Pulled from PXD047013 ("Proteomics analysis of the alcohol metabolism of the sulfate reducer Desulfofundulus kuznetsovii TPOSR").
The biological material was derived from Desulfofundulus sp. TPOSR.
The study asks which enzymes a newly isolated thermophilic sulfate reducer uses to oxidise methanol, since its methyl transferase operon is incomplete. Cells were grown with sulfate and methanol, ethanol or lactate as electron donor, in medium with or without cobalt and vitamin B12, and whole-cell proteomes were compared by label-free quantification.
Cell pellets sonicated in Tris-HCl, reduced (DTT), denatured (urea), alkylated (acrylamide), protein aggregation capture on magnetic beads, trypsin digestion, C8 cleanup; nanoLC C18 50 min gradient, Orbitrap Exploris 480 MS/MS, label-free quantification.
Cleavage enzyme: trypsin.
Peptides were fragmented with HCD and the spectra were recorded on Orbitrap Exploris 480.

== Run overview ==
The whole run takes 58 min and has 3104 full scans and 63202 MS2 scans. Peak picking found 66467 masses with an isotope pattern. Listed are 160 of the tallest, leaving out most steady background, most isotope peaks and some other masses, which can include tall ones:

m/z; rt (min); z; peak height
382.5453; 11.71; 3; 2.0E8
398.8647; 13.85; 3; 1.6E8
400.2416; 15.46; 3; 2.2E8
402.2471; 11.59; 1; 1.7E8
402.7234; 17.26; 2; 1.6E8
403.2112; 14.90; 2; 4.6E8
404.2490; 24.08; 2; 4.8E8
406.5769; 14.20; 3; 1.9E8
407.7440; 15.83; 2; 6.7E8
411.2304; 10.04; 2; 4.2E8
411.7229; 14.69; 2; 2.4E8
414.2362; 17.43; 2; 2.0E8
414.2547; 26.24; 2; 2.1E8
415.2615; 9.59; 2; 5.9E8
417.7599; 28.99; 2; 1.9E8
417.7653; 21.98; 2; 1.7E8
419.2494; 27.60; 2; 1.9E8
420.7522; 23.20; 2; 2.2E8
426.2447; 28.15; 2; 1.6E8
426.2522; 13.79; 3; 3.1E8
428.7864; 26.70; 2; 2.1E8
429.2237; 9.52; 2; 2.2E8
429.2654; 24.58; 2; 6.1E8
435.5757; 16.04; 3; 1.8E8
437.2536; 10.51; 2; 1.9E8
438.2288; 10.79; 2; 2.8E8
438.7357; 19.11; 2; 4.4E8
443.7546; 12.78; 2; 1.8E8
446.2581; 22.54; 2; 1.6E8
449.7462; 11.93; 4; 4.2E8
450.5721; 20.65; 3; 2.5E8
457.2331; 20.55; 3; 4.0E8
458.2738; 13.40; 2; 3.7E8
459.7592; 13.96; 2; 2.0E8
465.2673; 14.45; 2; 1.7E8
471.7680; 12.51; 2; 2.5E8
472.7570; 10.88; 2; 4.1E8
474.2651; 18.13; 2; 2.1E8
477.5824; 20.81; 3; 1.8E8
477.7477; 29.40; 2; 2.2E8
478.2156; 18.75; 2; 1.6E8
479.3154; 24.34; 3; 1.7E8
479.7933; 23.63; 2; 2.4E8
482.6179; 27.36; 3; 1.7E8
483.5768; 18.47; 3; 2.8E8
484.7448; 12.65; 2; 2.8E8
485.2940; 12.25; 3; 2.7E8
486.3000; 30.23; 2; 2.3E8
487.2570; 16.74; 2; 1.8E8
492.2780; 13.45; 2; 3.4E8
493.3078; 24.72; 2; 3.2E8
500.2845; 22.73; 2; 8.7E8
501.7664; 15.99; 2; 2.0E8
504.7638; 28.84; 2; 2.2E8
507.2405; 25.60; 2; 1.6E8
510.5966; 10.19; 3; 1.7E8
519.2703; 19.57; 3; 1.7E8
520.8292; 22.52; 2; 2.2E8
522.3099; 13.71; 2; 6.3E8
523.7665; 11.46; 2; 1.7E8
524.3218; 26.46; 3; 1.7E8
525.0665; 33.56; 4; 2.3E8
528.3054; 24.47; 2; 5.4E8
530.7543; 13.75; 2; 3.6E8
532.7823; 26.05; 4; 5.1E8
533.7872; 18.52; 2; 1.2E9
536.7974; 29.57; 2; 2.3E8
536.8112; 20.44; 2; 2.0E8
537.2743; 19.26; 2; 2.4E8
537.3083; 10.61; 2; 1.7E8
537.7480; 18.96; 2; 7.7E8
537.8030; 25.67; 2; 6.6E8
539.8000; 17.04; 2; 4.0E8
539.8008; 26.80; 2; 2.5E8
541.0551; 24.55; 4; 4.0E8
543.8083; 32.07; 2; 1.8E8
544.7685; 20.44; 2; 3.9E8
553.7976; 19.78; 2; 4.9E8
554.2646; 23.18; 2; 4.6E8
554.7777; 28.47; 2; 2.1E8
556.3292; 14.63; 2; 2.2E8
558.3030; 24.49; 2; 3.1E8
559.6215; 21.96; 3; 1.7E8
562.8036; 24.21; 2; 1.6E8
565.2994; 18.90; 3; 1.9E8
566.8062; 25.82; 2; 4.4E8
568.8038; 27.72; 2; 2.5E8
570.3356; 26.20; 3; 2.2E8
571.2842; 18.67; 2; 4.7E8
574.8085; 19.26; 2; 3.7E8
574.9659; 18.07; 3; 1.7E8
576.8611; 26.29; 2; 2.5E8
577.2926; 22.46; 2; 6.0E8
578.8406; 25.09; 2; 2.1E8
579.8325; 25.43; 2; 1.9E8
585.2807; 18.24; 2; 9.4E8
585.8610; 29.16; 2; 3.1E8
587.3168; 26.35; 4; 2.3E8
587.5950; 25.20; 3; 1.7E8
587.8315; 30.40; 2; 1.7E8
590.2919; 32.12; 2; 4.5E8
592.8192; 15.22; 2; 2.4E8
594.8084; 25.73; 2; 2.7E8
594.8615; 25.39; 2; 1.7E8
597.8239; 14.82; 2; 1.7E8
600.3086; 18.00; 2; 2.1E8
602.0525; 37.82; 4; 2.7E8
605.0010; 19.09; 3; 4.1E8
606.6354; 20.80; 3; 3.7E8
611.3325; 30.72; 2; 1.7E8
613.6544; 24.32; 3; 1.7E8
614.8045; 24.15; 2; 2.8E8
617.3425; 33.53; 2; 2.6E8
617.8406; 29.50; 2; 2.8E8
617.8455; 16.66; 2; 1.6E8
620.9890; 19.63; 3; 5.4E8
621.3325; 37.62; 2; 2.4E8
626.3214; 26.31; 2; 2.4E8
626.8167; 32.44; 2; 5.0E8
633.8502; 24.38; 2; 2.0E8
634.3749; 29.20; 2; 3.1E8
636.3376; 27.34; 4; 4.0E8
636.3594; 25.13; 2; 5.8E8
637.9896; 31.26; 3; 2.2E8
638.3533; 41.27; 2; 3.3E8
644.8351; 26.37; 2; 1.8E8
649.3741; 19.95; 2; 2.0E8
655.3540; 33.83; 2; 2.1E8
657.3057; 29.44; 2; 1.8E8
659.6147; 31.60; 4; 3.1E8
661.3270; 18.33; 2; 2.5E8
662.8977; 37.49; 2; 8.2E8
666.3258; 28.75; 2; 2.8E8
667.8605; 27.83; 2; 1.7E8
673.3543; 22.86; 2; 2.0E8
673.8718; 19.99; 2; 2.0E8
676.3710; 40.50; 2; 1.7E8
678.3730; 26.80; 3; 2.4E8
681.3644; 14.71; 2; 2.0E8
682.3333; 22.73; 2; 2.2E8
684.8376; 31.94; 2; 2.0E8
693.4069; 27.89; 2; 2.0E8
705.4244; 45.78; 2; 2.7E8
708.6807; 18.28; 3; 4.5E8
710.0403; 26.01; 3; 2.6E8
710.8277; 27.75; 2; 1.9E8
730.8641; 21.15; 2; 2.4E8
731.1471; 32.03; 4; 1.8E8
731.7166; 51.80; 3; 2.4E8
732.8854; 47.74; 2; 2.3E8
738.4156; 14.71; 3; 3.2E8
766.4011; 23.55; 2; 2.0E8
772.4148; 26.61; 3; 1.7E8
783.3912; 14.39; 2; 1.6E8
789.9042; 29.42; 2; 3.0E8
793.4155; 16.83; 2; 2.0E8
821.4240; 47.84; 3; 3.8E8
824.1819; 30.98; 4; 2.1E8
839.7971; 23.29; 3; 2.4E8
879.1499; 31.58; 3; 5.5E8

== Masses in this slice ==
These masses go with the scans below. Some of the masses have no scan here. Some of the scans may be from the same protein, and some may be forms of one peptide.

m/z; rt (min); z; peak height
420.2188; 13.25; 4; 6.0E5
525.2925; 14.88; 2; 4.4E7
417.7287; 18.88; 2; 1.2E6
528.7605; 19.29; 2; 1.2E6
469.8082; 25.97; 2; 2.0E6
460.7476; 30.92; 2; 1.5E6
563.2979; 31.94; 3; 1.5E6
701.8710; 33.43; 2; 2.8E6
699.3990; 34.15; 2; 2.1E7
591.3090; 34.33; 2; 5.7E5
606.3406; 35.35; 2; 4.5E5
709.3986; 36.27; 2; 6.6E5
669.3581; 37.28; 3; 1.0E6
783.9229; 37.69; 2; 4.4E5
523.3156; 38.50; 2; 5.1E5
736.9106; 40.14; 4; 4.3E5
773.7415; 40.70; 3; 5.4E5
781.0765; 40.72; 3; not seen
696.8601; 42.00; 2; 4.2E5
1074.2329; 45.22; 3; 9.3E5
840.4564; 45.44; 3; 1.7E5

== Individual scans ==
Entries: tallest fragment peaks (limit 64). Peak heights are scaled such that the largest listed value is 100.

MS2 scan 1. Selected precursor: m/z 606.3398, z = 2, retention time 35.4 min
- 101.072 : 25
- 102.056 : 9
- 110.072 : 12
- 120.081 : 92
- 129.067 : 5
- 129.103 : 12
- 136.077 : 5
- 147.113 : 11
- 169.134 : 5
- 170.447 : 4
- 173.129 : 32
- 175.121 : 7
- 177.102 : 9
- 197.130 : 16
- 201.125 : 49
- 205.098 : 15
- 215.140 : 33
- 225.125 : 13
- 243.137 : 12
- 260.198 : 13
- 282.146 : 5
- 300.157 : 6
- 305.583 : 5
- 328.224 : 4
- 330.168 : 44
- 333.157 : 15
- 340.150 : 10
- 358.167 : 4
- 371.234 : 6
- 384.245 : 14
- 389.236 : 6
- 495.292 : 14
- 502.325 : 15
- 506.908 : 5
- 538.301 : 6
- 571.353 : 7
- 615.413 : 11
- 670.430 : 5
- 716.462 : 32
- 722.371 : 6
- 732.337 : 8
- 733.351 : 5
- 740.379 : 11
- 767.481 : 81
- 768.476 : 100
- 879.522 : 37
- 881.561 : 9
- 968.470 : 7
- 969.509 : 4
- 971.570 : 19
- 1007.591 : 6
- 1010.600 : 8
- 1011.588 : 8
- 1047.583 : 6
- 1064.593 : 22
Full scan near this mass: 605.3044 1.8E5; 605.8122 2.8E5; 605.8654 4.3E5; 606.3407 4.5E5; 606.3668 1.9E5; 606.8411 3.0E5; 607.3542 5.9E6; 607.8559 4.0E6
Annotated peaks: 120.081 = imm F | 879.522 = y7 | 716.462 = y6 | 101.072 = imm Q | 1064.593 = y9 | 502.325 = y4 | 333.157 = b3 | 205.098 = b2 | 495.292 = y8-H2O 2+ | 260.198 = y2 | 129.103 = y1-H2O | 147.113 = y1 | 615.413 = y5 | 177.102 = a2 | 102.056 = imm E | 1007.591 = y8 | 389.236 = y3 | 1047.583 = y9-NH3 | 371.234 = y3-H2O | 136.077 = imm Y | 328.224 = int(TLL)
Best match: FGQYTLLELK
Confidence: 0.99
Likely also present: SLEIPAVVGLGR, 2+, precursor 605.86. Ions: 175.121 = y1 | 201.125 = b2 | 330.168 = b3 | 768.476 = y8 | 881.561 = y9 | 1010.600 = y10

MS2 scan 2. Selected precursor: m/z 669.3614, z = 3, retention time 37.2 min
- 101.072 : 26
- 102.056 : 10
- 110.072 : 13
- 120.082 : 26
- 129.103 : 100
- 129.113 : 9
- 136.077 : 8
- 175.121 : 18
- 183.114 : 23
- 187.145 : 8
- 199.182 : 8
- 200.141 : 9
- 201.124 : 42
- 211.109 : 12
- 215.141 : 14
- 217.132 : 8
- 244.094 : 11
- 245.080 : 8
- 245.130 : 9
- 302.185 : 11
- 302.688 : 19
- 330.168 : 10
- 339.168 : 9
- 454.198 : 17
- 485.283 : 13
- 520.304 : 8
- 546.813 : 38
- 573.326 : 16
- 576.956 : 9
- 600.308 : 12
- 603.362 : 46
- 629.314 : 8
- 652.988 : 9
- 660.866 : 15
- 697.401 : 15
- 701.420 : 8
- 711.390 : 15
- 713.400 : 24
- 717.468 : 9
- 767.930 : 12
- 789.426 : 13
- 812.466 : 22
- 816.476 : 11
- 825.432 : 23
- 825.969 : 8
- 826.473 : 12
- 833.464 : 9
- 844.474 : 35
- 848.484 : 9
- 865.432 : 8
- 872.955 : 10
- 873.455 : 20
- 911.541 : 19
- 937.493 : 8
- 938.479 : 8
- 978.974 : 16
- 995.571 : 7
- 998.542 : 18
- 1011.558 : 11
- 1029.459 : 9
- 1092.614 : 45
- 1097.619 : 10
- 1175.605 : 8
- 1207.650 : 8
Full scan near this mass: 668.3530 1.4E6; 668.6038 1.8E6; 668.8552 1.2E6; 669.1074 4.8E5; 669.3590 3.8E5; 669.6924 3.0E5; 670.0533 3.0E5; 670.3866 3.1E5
Annotated peaks: 129.103 = y1-H2O | 1092.614 = y9 | 201.124 = a2 | 546.813 = y9 2+ | 120.082 = imm F | 101.072 = imm Q | 825.432 = y14 2+ | 454.198 = b4-H2O | 573.326 = y5 | 660.866 = y11 2+ | 711.390 = y12 2+ | 767.930 = y13 2+ | 211.109 = b2-H2O | 102.056 = a1 | 330.168 = int(DLT) | 848.484 = y7 | 339.168 = b3-H2O | 701.420 = y6 | 1207.650 = y10 | 995.571 = y8
Best match: EVQDLTLDPFFKPSLEK
Confidence: 0.90

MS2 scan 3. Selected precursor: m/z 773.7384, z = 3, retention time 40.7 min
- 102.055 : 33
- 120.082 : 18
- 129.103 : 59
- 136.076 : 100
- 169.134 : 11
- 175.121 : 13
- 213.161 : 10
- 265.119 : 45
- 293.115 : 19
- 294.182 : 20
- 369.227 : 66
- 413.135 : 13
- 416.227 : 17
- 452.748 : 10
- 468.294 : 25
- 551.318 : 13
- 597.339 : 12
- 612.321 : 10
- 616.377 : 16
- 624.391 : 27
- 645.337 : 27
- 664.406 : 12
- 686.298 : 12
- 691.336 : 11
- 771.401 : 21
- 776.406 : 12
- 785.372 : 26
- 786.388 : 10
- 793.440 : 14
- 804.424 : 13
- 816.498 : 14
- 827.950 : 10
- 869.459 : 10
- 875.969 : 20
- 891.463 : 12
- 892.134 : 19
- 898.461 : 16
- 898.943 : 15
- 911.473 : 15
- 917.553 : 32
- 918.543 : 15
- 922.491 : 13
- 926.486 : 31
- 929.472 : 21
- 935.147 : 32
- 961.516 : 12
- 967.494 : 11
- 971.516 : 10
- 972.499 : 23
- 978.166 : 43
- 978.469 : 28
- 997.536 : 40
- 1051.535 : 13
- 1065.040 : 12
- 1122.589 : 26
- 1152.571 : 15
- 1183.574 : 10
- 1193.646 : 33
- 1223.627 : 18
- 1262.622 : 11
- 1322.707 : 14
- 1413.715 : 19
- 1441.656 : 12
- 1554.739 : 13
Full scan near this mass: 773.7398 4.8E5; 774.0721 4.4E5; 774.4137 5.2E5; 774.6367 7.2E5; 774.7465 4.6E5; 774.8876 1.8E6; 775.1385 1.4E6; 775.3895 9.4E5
Annotated peaks: 369.227 = y3 | 997.536 = b10 | 102.055 = a1 | 1193.646 = y12 | 926.486 = y9 | 624.391 = y6 | 785.372 = b8 | 468.294 = y4 | 1223.627 = b12 | 898.461 = b9 | 1322.707 = b13 | 175.121 = y1 | 413.135 = b4-H2O | 597.339 = y12 2+ | 686.298 = b7 | 869.459 = y8
Best match: EGEDIAAVIVEPVAGNMGVVPPR
Confidence: 0.90
Likely also present: YEELRIYTDEELKNFTEEELKEFK, 4+, precursor 774.64. Ions: 293.115 = b2 | 294.182 = y2 | 551.318 = y4 | 664.406 = y5 | 922.491 = y7 | 967.494 = b7 | 1051.535 = y8 | 1183.574 = b9 | 1441.656 = b11 | 1554.739 = b12

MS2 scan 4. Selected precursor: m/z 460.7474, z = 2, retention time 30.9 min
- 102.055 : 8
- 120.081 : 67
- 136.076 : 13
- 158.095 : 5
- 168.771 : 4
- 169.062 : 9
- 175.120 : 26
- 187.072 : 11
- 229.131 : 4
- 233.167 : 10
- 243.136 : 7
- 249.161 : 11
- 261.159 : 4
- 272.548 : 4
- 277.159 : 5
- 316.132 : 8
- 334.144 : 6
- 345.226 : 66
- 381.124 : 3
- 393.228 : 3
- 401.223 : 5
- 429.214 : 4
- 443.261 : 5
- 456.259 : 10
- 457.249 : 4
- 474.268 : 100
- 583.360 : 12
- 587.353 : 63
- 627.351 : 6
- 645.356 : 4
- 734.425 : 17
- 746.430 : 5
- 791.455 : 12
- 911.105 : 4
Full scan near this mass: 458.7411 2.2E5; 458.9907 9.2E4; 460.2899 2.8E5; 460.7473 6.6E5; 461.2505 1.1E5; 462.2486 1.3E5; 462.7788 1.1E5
Annotated peaks: 474.268 = y4 | 120.081 = imm F | 345.226 = y3 | 587.353 = y5 | 175.120 = y1 | 734.425 = y6 | 791.455 = y7 | 187.072 = b2 | 456.259 = y4-H2O | 233.167 = int(FL-CO) | 169.062 = b2-H2O | 102.055 = a1 | 316.132 = b3-H2O | 243.136 = int(LE) | 334.144 = b3 | 158.095 = y1-NH3 | 457.249 = y4-NH3 | 261.159 = int(FL) | 429.214 = b4-H2O
Best match: EGFLEGLR
Confidence: 0.99

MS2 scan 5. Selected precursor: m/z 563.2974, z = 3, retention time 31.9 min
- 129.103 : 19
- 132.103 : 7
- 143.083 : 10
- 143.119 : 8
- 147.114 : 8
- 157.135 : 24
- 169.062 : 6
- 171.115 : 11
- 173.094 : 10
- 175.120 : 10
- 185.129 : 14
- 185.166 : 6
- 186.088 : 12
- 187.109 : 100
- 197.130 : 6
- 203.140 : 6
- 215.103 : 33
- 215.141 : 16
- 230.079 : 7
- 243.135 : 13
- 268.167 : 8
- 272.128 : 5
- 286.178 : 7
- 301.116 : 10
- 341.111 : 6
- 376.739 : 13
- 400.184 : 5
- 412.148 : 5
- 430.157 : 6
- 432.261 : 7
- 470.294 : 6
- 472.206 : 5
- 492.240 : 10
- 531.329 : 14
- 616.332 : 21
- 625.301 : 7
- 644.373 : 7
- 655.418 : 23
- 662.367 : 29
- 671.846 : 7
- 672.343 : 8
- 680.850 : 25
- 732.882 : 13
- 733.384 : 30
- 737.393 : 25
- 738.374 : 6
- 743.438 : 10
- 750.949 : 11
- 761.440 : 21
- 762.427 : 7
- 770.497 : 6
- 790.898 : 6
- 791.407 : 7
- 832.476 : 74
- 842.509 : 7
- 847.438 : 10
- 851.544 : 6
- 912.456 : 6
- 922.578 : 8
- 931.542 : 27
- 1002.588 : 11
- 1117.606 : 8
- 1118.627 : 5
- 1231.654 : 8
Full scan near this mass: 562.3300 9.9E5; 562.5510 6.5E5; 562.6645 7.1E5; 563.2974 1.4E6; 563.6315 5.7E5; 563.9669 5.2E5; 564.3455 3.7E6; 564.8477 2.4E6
Annotated peaks: 187.109 = a2 | 832.476 = y7 | 215.103 = b2 | 662.367 = y5 | 931.542 = y8 | 680.850 = y12 2+ | 737.393 = y13 2+ | 616.332 = y11 2+ | 761.440 = y6 | 215.141 = int(LE-CO) | 531.329 = y4 | 243.135 = int(LE) | 1002.588 = y9 | 171.115 = int(AV) | 301.116 = int(NDA) | 743.438 = y6-H2O | 175.120 = y1 | 1231.654 = y11 | 143.119 = int(AV-CO) | 672.343 = y12-NH3 2+ | 1117.606 = y10 | 432.261 = y3 | 230.079 = int(ND) | 671.846 = y12-H2O 2+ | 430.157 = int(ENDA) | 400.184 = int(NDAV) | 472.206 = int(LEND)
Best match: DVLENDAVAVMVKER
Confidence: 0.99

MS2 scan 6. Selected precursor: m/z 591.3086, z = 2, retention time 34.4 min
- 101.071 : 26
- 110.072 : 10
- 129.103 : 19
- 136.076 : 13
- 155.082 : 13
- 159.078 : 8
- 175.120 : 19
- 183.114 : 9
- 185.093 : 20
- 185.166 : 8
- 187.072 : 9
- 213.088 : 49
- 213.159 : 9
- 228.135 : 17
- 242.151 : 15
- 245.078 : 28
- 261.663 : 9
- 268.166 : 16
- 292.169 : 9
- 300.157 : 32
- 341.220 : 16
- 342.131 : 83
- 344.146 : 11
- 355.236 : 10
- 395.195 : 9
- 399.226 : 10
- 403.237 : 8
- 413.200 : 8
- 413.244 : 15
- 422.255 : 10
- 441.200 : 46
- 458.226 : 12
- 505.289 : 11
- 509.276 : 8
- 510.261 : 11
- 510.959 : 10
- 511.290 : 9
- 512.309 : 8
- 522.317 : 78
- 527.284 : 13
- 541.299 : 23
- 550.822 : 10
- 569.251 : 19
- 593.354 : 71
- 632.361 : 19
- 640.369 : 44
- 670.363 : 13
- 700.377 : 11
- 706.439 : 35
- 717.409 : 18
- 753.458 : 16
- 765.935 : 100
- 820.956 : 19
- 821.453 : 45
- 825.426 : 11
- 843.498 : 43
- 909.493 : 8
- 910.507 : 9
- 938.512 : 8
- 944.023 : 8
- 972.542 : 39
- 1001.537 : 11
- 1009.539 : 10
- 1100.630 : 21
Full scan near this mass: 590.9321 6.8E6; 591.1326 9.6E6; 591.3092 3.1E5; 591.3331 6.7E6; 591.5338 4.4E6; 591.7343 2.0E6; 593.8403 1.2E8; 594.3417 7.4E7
Annotated peaks: no ion series assigned
Best match: no reliable match

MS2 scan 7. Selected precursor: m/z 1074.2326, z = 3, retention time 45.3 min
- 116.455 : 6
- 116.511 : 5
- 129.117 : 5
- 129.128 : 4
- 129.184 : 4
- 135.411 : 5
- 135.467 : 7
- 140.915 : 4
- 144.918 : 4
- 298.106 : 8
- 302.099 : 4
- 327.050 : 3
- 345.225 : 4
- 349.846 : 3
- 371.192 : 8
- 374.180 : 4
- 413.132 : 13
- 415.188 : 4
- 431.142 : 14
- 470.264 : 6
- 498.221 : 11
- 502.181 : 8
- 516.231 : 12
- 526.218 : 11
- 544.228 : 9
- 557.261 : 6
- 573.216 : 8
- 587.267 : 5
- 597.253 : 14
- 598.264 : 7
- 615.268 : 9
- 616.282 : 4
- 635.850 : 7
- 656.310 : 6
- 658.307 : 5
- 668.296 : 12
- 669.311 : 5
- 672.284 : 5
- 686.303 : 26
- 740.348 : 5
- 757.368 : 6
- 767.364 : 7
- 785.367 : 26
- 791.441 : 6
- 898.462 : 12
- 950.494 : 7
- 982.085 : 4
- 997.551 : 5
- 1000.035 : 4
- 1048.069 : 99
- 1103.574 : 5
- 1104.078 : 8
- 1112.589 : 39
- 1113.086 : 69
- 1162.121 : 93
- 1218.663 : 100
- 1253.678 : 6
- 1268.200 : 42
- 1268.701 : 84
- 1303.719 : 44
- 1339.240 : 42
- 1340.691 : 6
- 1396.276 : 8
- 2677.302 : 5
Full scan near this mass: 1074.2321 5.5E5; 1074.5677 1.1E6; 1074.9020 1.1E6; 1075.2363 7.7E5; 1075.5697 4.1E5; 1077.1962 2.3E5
Against scan 3, the neutral mass is about 901.48 Da heavier. Recurring here: that scan's b7, b8 and b9. Shifted by that mass, divided by the ion's charge: scan 3's y12 2+ to 1048.069 (y20 2+ here).
Annotated peaks: 1218.663 = y23 2+ | 1048.069 = y20 2+ | 1162.121 = y22 2+ | 1268.701 = y24 2+ 13C | 1113.086 = y21 2+ 13C | 1303.719 = y25 2+ | 1339.240 = y26 2+ | 1268.200 = y24 2+ | 1112.589 = y21 2+ | 785.367 = b8 | 686.303 = b7 | 431.142 = b4 | 597.253 = b6-H2O | 413.132 = b4-H2O | 516.231 = a5 | 668.296 = b7-H2O | 898.462 = b9 | 526.218 = b5-H2O | 544.228 = b5 | 615.268 = b6 | 298.106 = b3-H2O | 371.192 = int(DIAA) | 1104.078 = y21-NH3 2+ | 635.850 = y11 2+ | 767.364 = b8-H2O | 791.441 = y7 | 1253.678 = y11-NH3 | 587.267 = a6 | 1103.574 = y21-H2O 2+ | 658.307 = a7 | 302.099 = int(GED) | 345.225 = y3 | 415.188 = int(GEDI)
Best match: EGEDIAAVIVEPVAGNMGVVPPREGFLEGLR
Confidence: 0.90

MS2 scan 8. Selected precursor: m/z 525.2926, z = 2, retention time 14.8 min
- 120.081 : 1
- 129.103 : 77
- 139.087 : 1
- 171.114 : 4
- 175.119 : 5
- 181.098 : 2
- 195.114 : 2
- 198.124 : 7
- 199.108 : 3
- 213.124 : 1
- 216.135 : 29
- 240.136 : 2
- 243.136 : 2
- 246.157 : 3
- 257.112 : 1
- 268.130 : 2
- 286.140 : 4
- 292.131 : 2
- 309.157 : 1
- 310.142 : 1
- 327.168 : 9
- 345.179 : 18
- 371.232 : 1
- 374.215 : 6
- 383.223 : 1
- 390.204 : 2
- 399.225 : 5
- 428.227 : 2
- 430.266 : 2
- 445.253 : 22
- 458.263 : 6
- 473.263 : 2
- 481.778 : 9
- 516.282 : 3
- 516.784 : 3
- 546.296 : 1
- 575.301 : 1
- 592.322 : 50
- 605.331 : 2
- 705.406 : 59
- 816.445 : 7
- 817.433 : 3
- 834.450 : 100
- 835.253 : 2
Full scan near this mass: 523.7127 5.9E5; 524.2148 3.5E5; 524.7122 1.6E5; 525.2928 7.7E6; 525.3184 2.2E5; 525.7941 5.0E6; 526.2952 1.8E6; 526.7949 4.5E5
Annotated peaks: 834.450 = y7 | 705.406 = y6 | 592.322 = y5 | 216.135 = b2 | 445.253 = y4 | 345.179 = b3 | 481.778 = y8 2+ | 327.168 = b3-H2O | 816.445 = y7-H2O | 198.124 = b2-H2O | 374.215 = y3 | 458.263 = b4 | 175.119 = y1 | 246.157 = y2 | 199.108 = b2-NH3 | 516.784 = p-NH3 2+ | 516.282 = p-H2O 2+ | 430.266 = a4 | 605.331 = b5 | 428.227 = y4-NH3 | 243.136 = int(EL) | 473.263 = y8-NH3 2+ | 390.204 = int(ELF) | 120.081 = imm F | 575.301 = y5-NH3 | 371.232 = int(KEL)
Best match: SKELFAQAR
Confidence: 0.99

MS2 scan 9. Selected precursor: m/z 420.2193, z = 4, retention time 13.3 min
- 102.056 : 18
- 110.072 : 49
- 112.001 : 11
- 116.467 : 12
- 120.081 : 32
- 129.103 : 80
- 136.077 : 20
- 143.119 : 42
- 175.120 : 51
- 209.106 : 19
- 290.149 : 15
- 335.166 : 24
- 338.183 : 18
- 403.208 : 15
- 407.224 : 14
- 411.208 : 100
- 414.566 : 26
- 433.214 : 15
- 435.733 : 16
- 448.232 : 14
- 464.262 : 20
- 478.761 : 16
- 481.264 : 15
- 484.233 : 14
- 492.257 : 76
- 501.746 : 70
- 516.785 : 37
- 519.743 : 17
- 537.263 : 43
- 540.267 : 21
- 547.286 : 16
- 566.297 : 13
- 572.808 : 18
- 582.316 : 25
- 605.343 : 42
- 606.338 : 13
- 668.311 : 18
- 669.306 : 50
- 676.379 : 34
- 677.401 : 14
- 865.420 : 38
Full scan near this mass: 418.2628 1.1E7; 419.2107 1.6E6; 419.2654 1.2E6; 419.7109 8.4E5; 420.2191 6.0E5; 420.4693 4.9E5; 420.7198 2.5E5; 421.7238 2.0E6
Annotated peaks: 492.257 = b4 | 501.746 = y8 2+ | 175.120 = y1 | 110.072 = imm H | 537.263 = y9 2+ | 605.343 = b5 | 865.420 = y7 | 676.379 = b6 | 120.081 = imm F | 464.262 = a4 | 136.077 = imm Y | 209.106 = int(AH) | 102.056 = imm E | 435.733 = b8 2+ | 547.286 = y4 | 403.208 = b3-H2O | 290.149 = y2 | 433.214 = y7 2+ | 407.224 = b7 2+ | 566.297 = b10 2+
Best match: RYTALAHGNFKEDR
Confidence: 0.99

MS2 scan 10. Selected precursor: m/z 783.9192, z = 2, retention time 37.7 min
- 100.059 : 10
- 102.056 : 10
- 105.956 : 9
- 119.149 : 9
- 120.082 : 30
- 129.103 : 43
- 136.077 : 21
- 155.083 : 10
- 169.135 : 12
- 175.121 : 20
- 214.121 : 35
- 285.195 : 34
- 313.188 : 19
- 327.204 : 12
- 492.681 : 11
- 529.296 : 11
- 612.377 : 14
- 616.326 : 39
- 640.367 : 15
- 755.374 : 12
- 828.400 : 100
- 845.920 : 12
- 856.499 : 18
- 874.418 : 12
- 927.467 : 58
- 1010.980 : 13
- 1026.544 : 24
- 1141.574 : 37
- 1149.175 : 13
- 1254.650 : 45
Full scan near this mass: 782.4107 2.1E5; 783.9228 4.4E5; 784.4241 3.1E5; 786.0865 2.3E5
Annotated peaks: 828.400 = y7 | 927.467 = y8 | 1254.650 = y11 | 129.103 = a2 | 616.326 = y5 | 1141.574 = y10 | 214.121 = b3 | 285.195 = a4 | 1026.544 = y9 | 175.121 = y1 | 313.188 = b4 | 640.367 = b7 | 612.377 = a7 | 529.296 = y4
Best match: GVGVLDVVPDSPAWR
Confidence: 0.99

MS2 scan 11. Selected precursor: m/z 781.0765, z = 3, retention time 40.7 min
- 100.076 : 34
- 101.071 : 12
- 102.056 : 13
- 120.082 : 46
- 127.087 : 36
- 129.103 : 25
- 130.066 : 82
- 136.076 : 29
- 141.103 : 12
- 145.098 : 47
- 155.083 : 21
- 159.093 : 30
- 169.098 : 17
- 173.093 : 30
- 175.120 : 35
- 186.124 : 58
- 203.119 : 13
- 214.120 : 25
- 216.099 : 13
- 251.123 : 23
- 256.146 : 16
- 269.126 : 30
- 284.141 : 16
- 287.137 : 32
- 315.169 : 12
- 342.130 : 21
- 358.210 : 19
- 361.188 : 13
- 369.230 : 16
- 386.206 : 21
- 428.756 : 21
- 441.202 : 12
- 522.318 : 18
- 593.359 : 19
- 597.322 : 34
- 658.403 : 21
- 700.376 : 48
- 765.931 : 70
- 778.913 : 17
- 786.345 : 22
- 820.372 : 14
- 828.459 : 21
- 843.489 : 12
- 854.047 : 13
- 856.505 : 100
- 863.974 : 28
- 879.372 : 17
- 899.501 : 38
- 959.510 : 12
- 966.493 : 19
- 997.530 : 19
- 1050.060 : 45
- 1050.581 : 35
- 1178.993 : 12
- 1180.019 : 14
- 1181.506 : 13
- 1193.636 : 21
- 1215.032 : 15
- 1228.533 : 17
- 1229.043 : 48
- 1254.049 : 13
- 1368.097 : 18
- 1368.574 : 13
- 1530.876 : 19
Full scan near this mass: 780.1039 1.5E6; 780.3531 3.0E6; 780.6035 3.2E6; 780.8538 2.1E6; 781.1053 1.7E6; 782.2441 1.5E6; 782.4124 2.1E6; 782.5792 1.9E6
Annotated peaks: no ion series assigned
Best match: unknown

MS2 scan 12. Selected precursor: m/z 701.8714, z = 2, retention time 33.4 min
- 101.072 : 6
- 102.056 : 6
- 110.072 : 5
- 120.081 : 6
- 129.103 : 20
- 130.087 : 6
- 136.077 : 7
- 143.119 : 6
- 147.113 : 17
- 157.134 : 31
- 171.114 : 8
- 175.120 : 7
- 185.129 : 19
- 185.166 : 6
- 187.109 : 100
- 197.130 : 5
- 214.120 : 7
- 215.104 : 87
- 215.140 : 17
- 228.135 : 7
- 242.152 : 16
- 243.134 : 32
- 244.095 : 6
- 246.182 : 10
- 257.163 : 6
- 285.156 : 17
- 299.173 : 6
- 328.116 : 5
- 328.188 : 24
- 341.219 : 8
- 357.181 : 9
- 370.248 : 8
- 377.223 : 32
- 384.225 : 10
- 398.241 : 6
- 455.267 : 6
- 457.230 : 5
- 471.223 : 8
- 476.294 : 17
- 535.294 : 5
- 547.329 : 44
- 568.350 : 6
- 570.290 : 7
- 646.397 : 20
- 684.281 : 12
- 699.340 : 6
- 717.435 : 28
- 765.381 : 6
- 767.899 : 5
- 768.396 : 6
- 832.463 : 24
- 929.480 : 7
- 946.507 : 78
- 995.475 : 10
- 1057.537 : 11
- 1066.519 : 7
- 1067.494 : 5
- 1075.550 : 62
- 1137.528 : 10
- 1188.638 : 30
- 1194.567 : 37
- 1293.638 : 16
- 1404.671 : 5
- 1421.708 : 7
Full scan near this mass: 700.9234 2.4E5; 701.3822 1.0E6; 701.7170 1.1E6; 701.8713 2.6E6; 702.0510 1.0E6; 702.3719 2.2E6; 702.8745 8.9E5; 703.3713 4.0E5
Relative to scan 5, the neutral mass is about 285.14 Da lighter. Shared peaks include scan 5's b2. Shifted by that mass: that scan's y3 to 147.113 (y1 here), y4 to 246.182 (y2 here), y5 to 377.223 (y3 here), y6 to 476.294 (y4 here), y7 to 547.329 (y5 here).
Annotated peaks: 187.109 = a2 | 215.104 = b2 | 946.507 = y9 | 1075.550 = y10 | 547.329 = y5 | 377.223 = y3 | 243.134 = int(LE) | 1188.638 = y11 | 717.435 = y7 | 832.463 = y8 | 328.188 = b3 | 646.397 = y6 | 129.103 = y1-H2O | 476.294 = y4 | 215.140 = int(LE-CO) | 147.113 = y1 | 1057.537 = y10-H2O | 246.182 = y2 | 357.181 = int(LEN) | 171.114 = int(AV) | 341.219 = int(AVAV) | 929.480 = y9-NH3 | 244.095 = int(EN) | 143.119 = int(AV-CO) | 102.056 = imm E | 130.087 = y1-NH3 | 457.230 = b4
Best match: DVLENDAVAVMVK
Confidence: 0.99
Likely also present: LAGGVAVIQVGAATETEMKEK, 3+, precursor 701.38. Ions: 185.129 = b2 | 242.152 = b3 | 299.173 = b4 | 398.241 = b5 | 535.294 = y4 | 568.350 = b7 | 765.381 = y6 | 995.475 = y8 | 1066.519 = y9 | 1194.567 = y11 | 1293.638 = y12 | 1421.708 = y13

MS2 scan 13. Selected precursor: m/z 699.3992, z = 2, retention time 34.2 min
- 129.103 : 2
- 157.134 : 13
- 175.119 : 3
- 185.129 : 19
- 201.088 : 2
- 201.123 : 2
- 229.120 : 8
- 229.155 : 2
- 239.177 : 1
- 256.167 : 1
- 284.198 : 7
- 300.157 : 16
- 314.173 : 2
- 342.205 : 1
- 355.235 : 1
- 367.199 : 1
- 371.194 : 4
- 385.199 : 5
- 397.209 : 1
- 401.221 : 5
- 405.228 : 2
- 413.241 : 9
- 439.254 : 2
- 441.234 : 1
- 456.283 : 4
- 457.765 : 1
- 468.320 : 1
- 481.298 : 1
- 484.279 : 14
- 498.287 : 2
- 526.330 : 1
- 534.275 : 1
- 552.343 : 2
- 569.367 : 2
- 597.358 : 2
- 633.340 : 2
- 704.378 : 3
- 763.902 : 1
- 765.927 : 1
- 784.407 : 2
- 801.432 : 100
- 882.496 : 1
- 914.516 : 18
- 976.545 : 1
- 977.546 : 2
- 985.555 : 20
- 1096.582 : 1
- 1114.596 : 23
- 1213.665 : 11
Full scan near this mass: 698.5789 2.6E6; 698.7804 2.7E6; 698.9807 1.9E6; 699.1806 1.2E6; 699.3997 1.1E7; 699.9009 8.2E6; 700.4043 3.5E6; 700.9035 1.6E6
Annotated peaks: 801.432 = y7 | 1114.596 = y10 | 985.555 = y9 | 185.129 = b2 | 914.516 = y8 | 300.157 = int(VEA) | 484.279 = b5 | 157.134 = a2 | 1213.665 = y11 | 413.241 = b4 | 229.120 = int(VE) | 284.198 = b3 | 401.221 = y7 2+ | 456.283 = a5 | 704.378 = y6 | 175.119 = y1 | 597.358 = b6 | 784.407 = y7-NH3 | 201.123 = int(VE-CO) | 201.088 = int(EA) | 314.173 = int(EAL) | 569.367 = a6 | 405.228 = y3 | 633.340 = y5 | 1096.582 = y10-H2O | 534.275 = y4 | 397.209 = int(PAVE) | 342.205 = int(IVE) | 457.765 = y8 2+
Best match: AIVEALPAVEMVR
Confidence: 0.99

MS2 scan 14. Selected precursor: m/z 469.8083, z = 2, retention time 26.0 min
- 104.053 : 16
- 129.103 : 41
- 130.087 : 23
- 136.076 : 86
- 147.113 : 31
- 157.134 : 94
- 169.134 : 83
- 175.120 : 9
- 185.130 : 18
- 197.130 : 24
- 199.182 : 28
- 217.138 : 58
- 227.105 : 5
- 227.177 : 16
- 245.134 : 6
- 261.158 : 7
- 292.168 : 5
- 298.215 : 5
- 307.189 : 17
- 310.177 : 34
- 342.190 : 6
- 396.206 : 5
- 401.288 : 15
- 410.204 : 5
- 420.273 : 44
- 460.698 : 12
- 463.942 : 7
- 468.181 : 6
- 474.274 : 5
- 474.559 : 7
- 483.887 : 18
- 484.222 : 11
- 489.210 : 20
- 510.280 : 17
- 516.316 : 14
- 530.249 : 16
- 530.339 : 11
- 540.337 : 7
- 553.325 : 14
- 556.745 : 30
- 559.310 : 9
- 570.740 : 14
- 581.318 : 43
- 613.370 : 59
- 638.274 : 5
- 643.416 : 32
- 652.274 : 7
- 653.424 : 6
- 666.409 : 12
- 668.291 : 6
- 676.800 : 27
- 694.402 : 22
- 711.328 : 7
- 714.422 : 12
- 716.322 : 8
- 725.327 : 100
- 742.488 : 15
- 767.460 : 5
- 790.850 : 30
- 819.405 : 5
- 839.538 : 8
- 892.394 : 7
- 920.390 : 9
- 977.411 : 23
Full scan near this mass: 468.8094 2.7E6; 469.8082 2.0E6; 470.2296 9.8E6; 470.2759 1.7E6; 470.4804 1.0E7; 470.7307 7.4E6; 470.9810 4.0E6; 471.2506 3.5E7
Annotated peaks: 169.134 = a2 | 420.273 = y8 2+ | 129.103 = y1-H2O | 643.416 = y6 | 147.113 = y1 | 197.130 = b2 | 130.087 = y1-NH3 | 742.488 = y7 | 530.339 = y5 | 839.538 = y8 | 261.158 = y2
Best match: VPVLGVINK
Confidence: 0.99
Likely also present: RQGPAALTPDLLR, 3+, precursor 469.94. Ions: 175.120 = y1 | 342.190 = b3 | 401.288 = y3 | 510.280 = b5 | 516.316 = y4 | 581.318 = b6 | 613.370 = y5 | 694.402 = b7 | 714.422 = y6

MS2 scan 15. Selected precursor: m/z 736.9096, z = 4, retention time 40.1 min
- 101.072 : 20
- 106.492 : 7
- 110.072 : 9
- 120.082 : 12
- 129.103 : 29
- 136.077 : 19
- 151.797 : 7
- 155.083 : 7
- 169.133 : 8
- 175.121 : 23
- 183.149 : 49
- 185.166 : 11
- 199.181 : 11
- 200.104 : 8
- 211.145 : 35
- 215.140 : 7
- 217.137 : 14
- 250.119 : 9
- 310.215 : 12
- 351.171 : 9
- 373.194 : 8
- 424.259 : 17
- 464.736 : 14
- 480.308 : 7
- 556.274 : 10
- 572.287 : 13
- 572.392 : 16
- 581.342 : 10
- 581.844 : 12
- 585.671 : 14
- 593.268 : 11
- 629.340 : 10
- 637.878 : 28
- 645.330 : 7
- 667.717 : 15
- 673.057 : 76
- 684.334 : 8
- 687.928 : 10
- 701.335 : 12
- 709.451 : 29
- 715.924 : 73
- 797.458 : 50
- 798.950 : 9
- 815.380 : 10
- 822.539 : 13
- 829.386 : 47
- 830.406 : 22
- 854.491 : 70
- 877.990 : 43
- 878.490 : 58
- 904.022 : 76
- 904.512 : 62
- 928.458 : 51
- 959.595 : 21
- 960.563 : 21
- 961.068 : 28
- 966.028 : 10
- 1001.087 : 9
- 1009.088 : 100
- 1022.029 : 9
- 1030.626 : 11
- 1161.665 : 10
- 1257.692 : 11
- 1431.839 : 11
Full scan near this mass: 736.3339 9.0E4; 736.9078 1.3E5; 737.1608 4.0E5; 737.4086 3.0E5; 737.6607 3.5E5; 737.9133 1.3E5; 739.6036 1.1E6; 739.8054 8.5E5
Annotated peaks: 1009.088 = y18 2+ | 904.022 = y16 2+ | 673.057 = y18 3+ | 715.924 = y13 2+ | 854.491 = y15 2+ | 928.458 = b9 | 797.458 = y14 2+ | 183.149 = int(PI-CO) | 829.386 = b8 | 211.145 = int(PI) | 709.451 = y6 | 961.068 = y17 2+ 13C | 637.878 = y11 2+ | 175.121 = y1 | 959.595 = y8 | 960.563 = y17 2+ | 101.072 = imm Q | 136.077 = imm Y | 424.259 = int(PIVN) | 572.392 = y5 | 217.137 = a2 | 572.287 = b5 | 822.539 = y7 | 581.844 = y10 2+ 13C | 310.215 = int(VPI) | 701.335 = b6 | 1030.626 = y9 | 1161.665 = y10 | 581.342 = y10 2+ | 110.072 = imm H | 373.194 = b3 | 200.104 = int(QA) | 480.308 = y8 2+
Best match: IMQAQEAGVPIVNYGVLMAHIHGVLKR
Confidence: 0.99

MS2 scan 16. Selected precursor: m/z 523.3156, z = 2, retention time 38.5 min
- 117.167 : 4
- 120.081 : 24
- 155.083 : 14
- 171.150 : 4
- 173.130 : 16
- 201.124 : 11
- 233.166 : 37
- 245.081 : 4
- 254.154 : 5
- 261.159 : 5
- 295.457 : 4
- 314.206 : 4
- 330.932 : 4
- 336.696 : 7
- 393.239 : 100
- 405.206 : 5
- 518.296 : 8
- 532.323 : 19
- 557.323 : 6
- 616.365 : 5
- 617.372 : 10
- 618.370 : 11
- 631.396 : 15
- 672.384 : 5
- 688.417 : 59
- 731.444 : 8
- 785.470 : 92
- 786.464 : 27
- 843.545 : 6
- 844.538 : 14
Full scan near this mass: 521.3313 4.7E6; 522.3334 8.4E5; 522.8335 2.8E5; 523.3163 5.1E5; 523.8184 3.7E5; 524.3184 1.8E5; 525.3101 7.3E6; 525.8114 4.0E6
Annotated peaks: no ion series assigned
Best match: no peptide assigned

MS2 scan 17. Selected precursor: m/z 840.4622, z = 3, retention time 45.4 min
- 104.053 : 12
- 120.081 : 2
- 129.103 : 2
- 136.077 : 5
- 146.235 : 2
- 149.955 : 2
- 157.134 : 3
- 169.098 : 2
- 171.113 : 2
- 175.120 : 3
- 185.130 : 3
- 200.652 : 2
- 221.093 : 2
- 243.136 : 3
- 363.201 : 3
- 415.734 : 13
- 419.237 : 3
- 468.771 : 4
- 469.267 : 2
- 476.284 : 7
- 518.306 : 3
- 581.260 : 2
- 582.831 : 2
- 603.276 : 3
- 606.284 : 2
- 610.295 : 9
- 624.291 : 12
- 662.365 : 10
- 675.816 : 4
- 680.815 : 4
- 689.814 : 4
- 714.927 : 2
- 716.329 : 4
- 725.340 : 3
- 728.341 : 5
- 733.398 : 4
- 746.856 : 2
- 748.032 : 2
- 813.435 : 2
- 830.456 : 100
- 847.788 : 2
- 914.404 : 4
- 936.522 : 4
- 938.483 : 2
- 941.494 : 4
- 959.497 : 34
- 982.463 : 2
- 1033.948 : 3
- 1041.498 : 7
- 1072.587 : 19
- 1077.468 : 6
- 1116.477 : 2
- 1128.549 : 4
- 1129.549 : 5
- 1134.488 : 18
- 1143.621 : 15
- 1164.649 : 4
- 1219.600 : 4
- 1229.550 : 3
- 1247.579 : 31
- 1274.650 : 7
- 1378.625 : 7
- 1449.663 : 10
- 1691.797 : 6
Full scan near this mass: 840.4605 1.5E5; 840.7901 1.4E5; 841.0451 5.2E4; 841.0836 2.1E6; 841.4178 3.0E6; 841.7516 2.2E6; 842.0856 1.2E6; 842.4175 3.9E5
Annotated peaks: 1041.498 = y9 | 136.077 = imm Y | 1129.549 = y10 13C | 1128.549 = y10 | 468.771 = b9 2+ | 936.522 = b9 | 1164.649 = b11 | 419.237 = b8 2+ | 175.120 = y1 | 518.306 = b10 2+ | 582.831 = b11 2+
Best match: RINGAPDLVVEILSPGTGYYDLR via the M+1 peak
Confidence: 0.50

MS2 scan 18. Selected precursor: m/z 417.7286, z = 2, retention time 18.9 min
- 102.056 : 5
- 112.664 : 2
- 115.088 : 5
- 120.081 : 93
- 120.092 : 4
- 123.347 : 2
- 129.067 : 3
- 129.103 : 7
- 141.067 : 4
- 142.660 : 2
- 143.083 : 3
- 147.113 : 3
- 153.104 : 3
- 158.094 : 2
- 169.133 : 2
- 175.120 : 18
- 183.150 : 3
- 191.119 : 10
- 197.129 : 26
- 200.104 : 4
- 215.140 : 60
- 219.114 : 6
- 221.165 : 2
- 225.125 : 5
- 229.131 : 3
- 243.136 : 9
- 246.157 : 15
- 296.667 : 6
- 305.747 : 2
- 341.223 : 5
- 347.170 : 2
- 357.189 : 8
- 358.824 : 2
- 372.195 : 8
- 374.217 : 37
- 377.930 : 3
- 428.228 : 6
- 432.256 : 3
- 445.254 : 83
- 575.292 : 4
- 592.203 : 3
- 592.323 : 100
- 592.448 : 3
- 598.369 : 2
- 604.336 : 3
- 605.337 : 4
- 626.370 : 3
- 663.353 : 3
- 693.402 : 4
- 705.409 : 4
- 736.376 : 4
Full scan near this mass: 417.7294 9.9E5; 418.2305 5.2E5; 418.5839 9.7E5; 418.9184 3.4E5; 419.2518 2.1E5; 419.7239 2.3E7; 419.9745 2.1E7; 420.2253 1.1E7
Against scan 8, the neutral mass is about 215.13 Da lighter. The peaks in common include that scan's y1, y2, y3, y4, y5 and y6. Moved by the same mass: that scan's b4 to 243.136 (b2 here).
Annotated peaks: 592.323 = y5 | 120.081 = imm F | 445.254 = y4 | 215.140 = a2 | 374.217 = y3 | 175.120 = y1 | 246.157 = y2 | 191.119 = int(FA-CO) | 243.136 = b2 | 372.195 = b3-H2O | 357.189 = y3-NH3 | 219.114 = int(FA) | 296.667 = y5 2+ | 428.228 = y4-NH3 | 225.125 = b2-H2O | 102.056 = a1 | 705.409 = y6 | 200.104 = int(AQ) | 575.292 = y5-NH3 | 229.131 = y2-NH3 | 347.170 = int(FAQ) | 158.094 = y1-NH3
Best match: ELFAQAR
Confidence: 0.99

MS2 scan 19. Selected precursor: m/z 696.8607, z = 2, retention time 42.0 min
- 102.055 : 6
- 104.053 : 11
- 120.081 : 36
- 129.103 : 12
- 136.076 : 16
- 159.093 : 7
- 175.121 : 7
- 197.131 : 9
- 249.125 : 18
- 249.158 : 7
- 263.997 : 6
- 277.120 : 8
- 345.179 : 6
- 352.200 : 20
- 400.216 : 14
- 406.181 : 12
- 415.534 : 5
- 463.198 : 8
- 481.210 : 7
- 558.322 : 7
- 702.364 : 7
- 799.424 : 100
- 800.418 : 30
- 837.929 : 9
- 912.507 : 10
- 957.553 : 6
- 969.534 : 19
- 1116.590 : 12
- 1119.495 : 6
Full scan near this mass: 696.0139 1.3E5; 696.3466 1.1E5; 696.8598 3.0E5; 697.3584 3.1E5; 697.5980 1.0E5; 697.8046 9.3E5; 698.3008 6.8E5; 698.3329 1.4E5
Annotated peaks: 799.424 = y8 | 120.081 = imm F | 969.534 = y10 | 249.125 = a2 | 400.216 = y8 2+ | 1116.590 = y11 | 406.181 = b3-H2O | 912.507 = y9 | 277.120 = b2 | 463.198 = b4-H2O | 481.210 = b4 | 175.121 = y1 | 159.093 = imm W | 702.364 = y7 | 102.055 = a1
Best match: EFFGLPGAGGVWR
Confidence: 0.99

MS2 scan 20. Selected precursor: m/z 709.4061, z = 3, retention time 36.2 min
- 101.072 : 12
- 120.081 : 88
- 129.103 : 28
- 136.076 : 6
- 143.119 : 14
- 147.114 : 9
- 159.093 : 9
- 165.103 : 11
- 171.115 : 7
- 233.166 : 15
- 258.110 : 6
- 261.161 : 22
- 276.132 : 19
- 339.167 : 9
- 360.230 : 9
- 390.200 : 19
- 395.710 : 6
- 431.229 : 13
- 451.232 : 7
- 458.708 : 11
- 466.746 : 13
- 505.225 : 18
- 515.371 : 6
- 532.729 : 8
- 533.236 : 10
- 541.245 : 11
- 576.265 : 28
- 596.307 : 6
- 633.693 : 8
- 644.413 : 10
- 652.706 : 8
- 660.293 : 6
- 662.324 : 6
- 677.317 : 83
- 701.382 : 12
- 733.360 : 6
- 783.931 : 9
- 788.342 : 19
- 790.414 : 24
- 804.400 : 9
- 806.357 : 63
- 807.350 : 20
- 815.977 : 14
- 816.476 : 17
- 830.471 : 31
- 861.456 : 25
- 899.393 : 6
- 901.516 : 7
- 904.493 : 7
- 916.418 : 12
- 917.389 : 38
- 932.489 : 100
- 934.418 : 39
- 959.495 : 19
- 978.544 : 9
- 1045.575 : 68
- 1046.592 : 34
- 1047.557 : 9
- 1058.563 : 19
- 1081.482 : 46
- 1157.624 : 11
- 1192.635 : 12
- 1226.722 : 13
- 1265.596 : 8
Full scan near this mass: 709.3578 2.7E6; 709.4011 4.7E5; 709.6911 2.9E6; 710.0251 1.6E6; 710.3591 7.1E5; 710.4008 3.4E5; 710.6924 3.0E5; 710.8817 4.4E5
Annotated peaks: no ion series assigned
Best match: no reliable match
A peptide near this m/z would explain some peaks: KAGYEQIAAIFQETADNEK, 3+, precursor 709.36. Ions: 147.114 = y1 | 390.200 = y3 | 505.225 = y4 | 576.265 = y5 | 790.414 = b7 | 806.357 = y7 | 932.489 = b9 | 1081.482 = y9 | 1192.635 = b11 | 1265.596 = y11

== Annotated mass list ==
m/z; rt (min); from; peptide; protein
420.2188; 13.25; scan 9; RYTALAHGNFKEDR; a variant or close relative of Pseudouridine synthase (A0A6N7IS35)
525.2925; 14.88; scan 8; SKELFAQAR; hemL
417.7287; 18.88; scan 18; ELFAQAR; hemL
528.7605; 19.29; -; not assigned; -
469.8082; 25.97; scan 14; VPVLGVINK; Iron-only hydrogenase maturation protein HydF (A0A1M6ENH9)
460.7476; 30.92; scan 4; EGFLEGLR; hemL
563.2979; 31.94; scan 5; DVLENDAVAVMVKER; Iron-only hydrogenase maturation protein HydF (A0A1M6ENH9)
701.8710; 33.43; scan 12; DVLENDAVAVMVK; Iron-only hydrogenase maturation protein HydF (A0A1M6ENH9)
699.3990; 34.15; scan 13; AIVEALPAVEMVR; hemL
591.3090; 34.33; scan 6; not assigned; -
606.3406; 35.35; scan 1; FGQYTLLELK; Pseudouridine synthase (A0A6N7IS35)
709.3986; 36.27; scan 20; not assigned; -
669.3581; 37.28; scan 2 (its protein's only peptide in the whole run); EVQDLTLDPFFKPSLEK; Peptide/nickel transport system substrate-binding protein (A0A1M6CT31) (rests on one peptide)
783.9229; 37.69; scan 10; GVGVLDVVPDSPAWR; PDZ domain-containing protein (A0A1M6C310)
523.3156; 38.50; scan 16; not assigned; -
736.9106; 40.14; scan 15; IMQAQEAGVPIVNYGVLMAHIHGVLKR; Iron-only hydrogenase maturation protein HydF (A0A1M6ENH9)
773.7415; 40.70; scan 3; EGEDIAAVIVEPVAGNMGVVPPR; hemL
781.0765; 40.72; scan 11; not assigned; -
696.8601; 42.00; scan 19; EFFGLPGAGGVWR; PDZ domain-containing protein (A0A1M6C310)
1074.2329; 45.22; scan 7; EGEDIAAVIVEPVAGNMGVVPPREGFLEGLR; hemL
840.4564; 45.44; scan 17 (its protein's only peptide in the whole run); RINGAPDLVVEILSPGTGYYDLR via the M+1 peak (uncertain); Uma2 family endonuclease (A0A6N7INJ3), if the peptide is right (rests on one peptide)

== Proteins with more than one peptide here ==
- Scans 1 and 9: 2 peptides of Pseudouridine synthase (GFC01_11875, A0A6N7IS35, Desulfofundulus thermobenzoicus) or of its close relatives.
- Scans 3, 4, 7, 8, 13 and 18: 6 peptides of Glutamate-1-semialdehyde 2,1-aminomutase (hemL, A0A1M6L7K0, Desulfofundulus thermosubterraneus). These scans cover residues 6-14, 100-112 and 196-226 of its 430 residues.
- Scans 5, 12, 14 and 15: 4 peptides of Iron-only hydrogenase maturation protein HydF (SAMN02745219_01261, A0A1M6ENH9, Desulfofundulus thermosubterraneus). These scans cover residues 120-128, 215-229 and 368-394 of its 426 residues.
- Scans 10 and 19: 2 peptides of PDZ domain-containing protein (SAMN02745219_00571, A0A1M6C310, Desulfofundulus thermosubterraneus). These scans cover residues 44-56 and 305-319 of its 413 residues.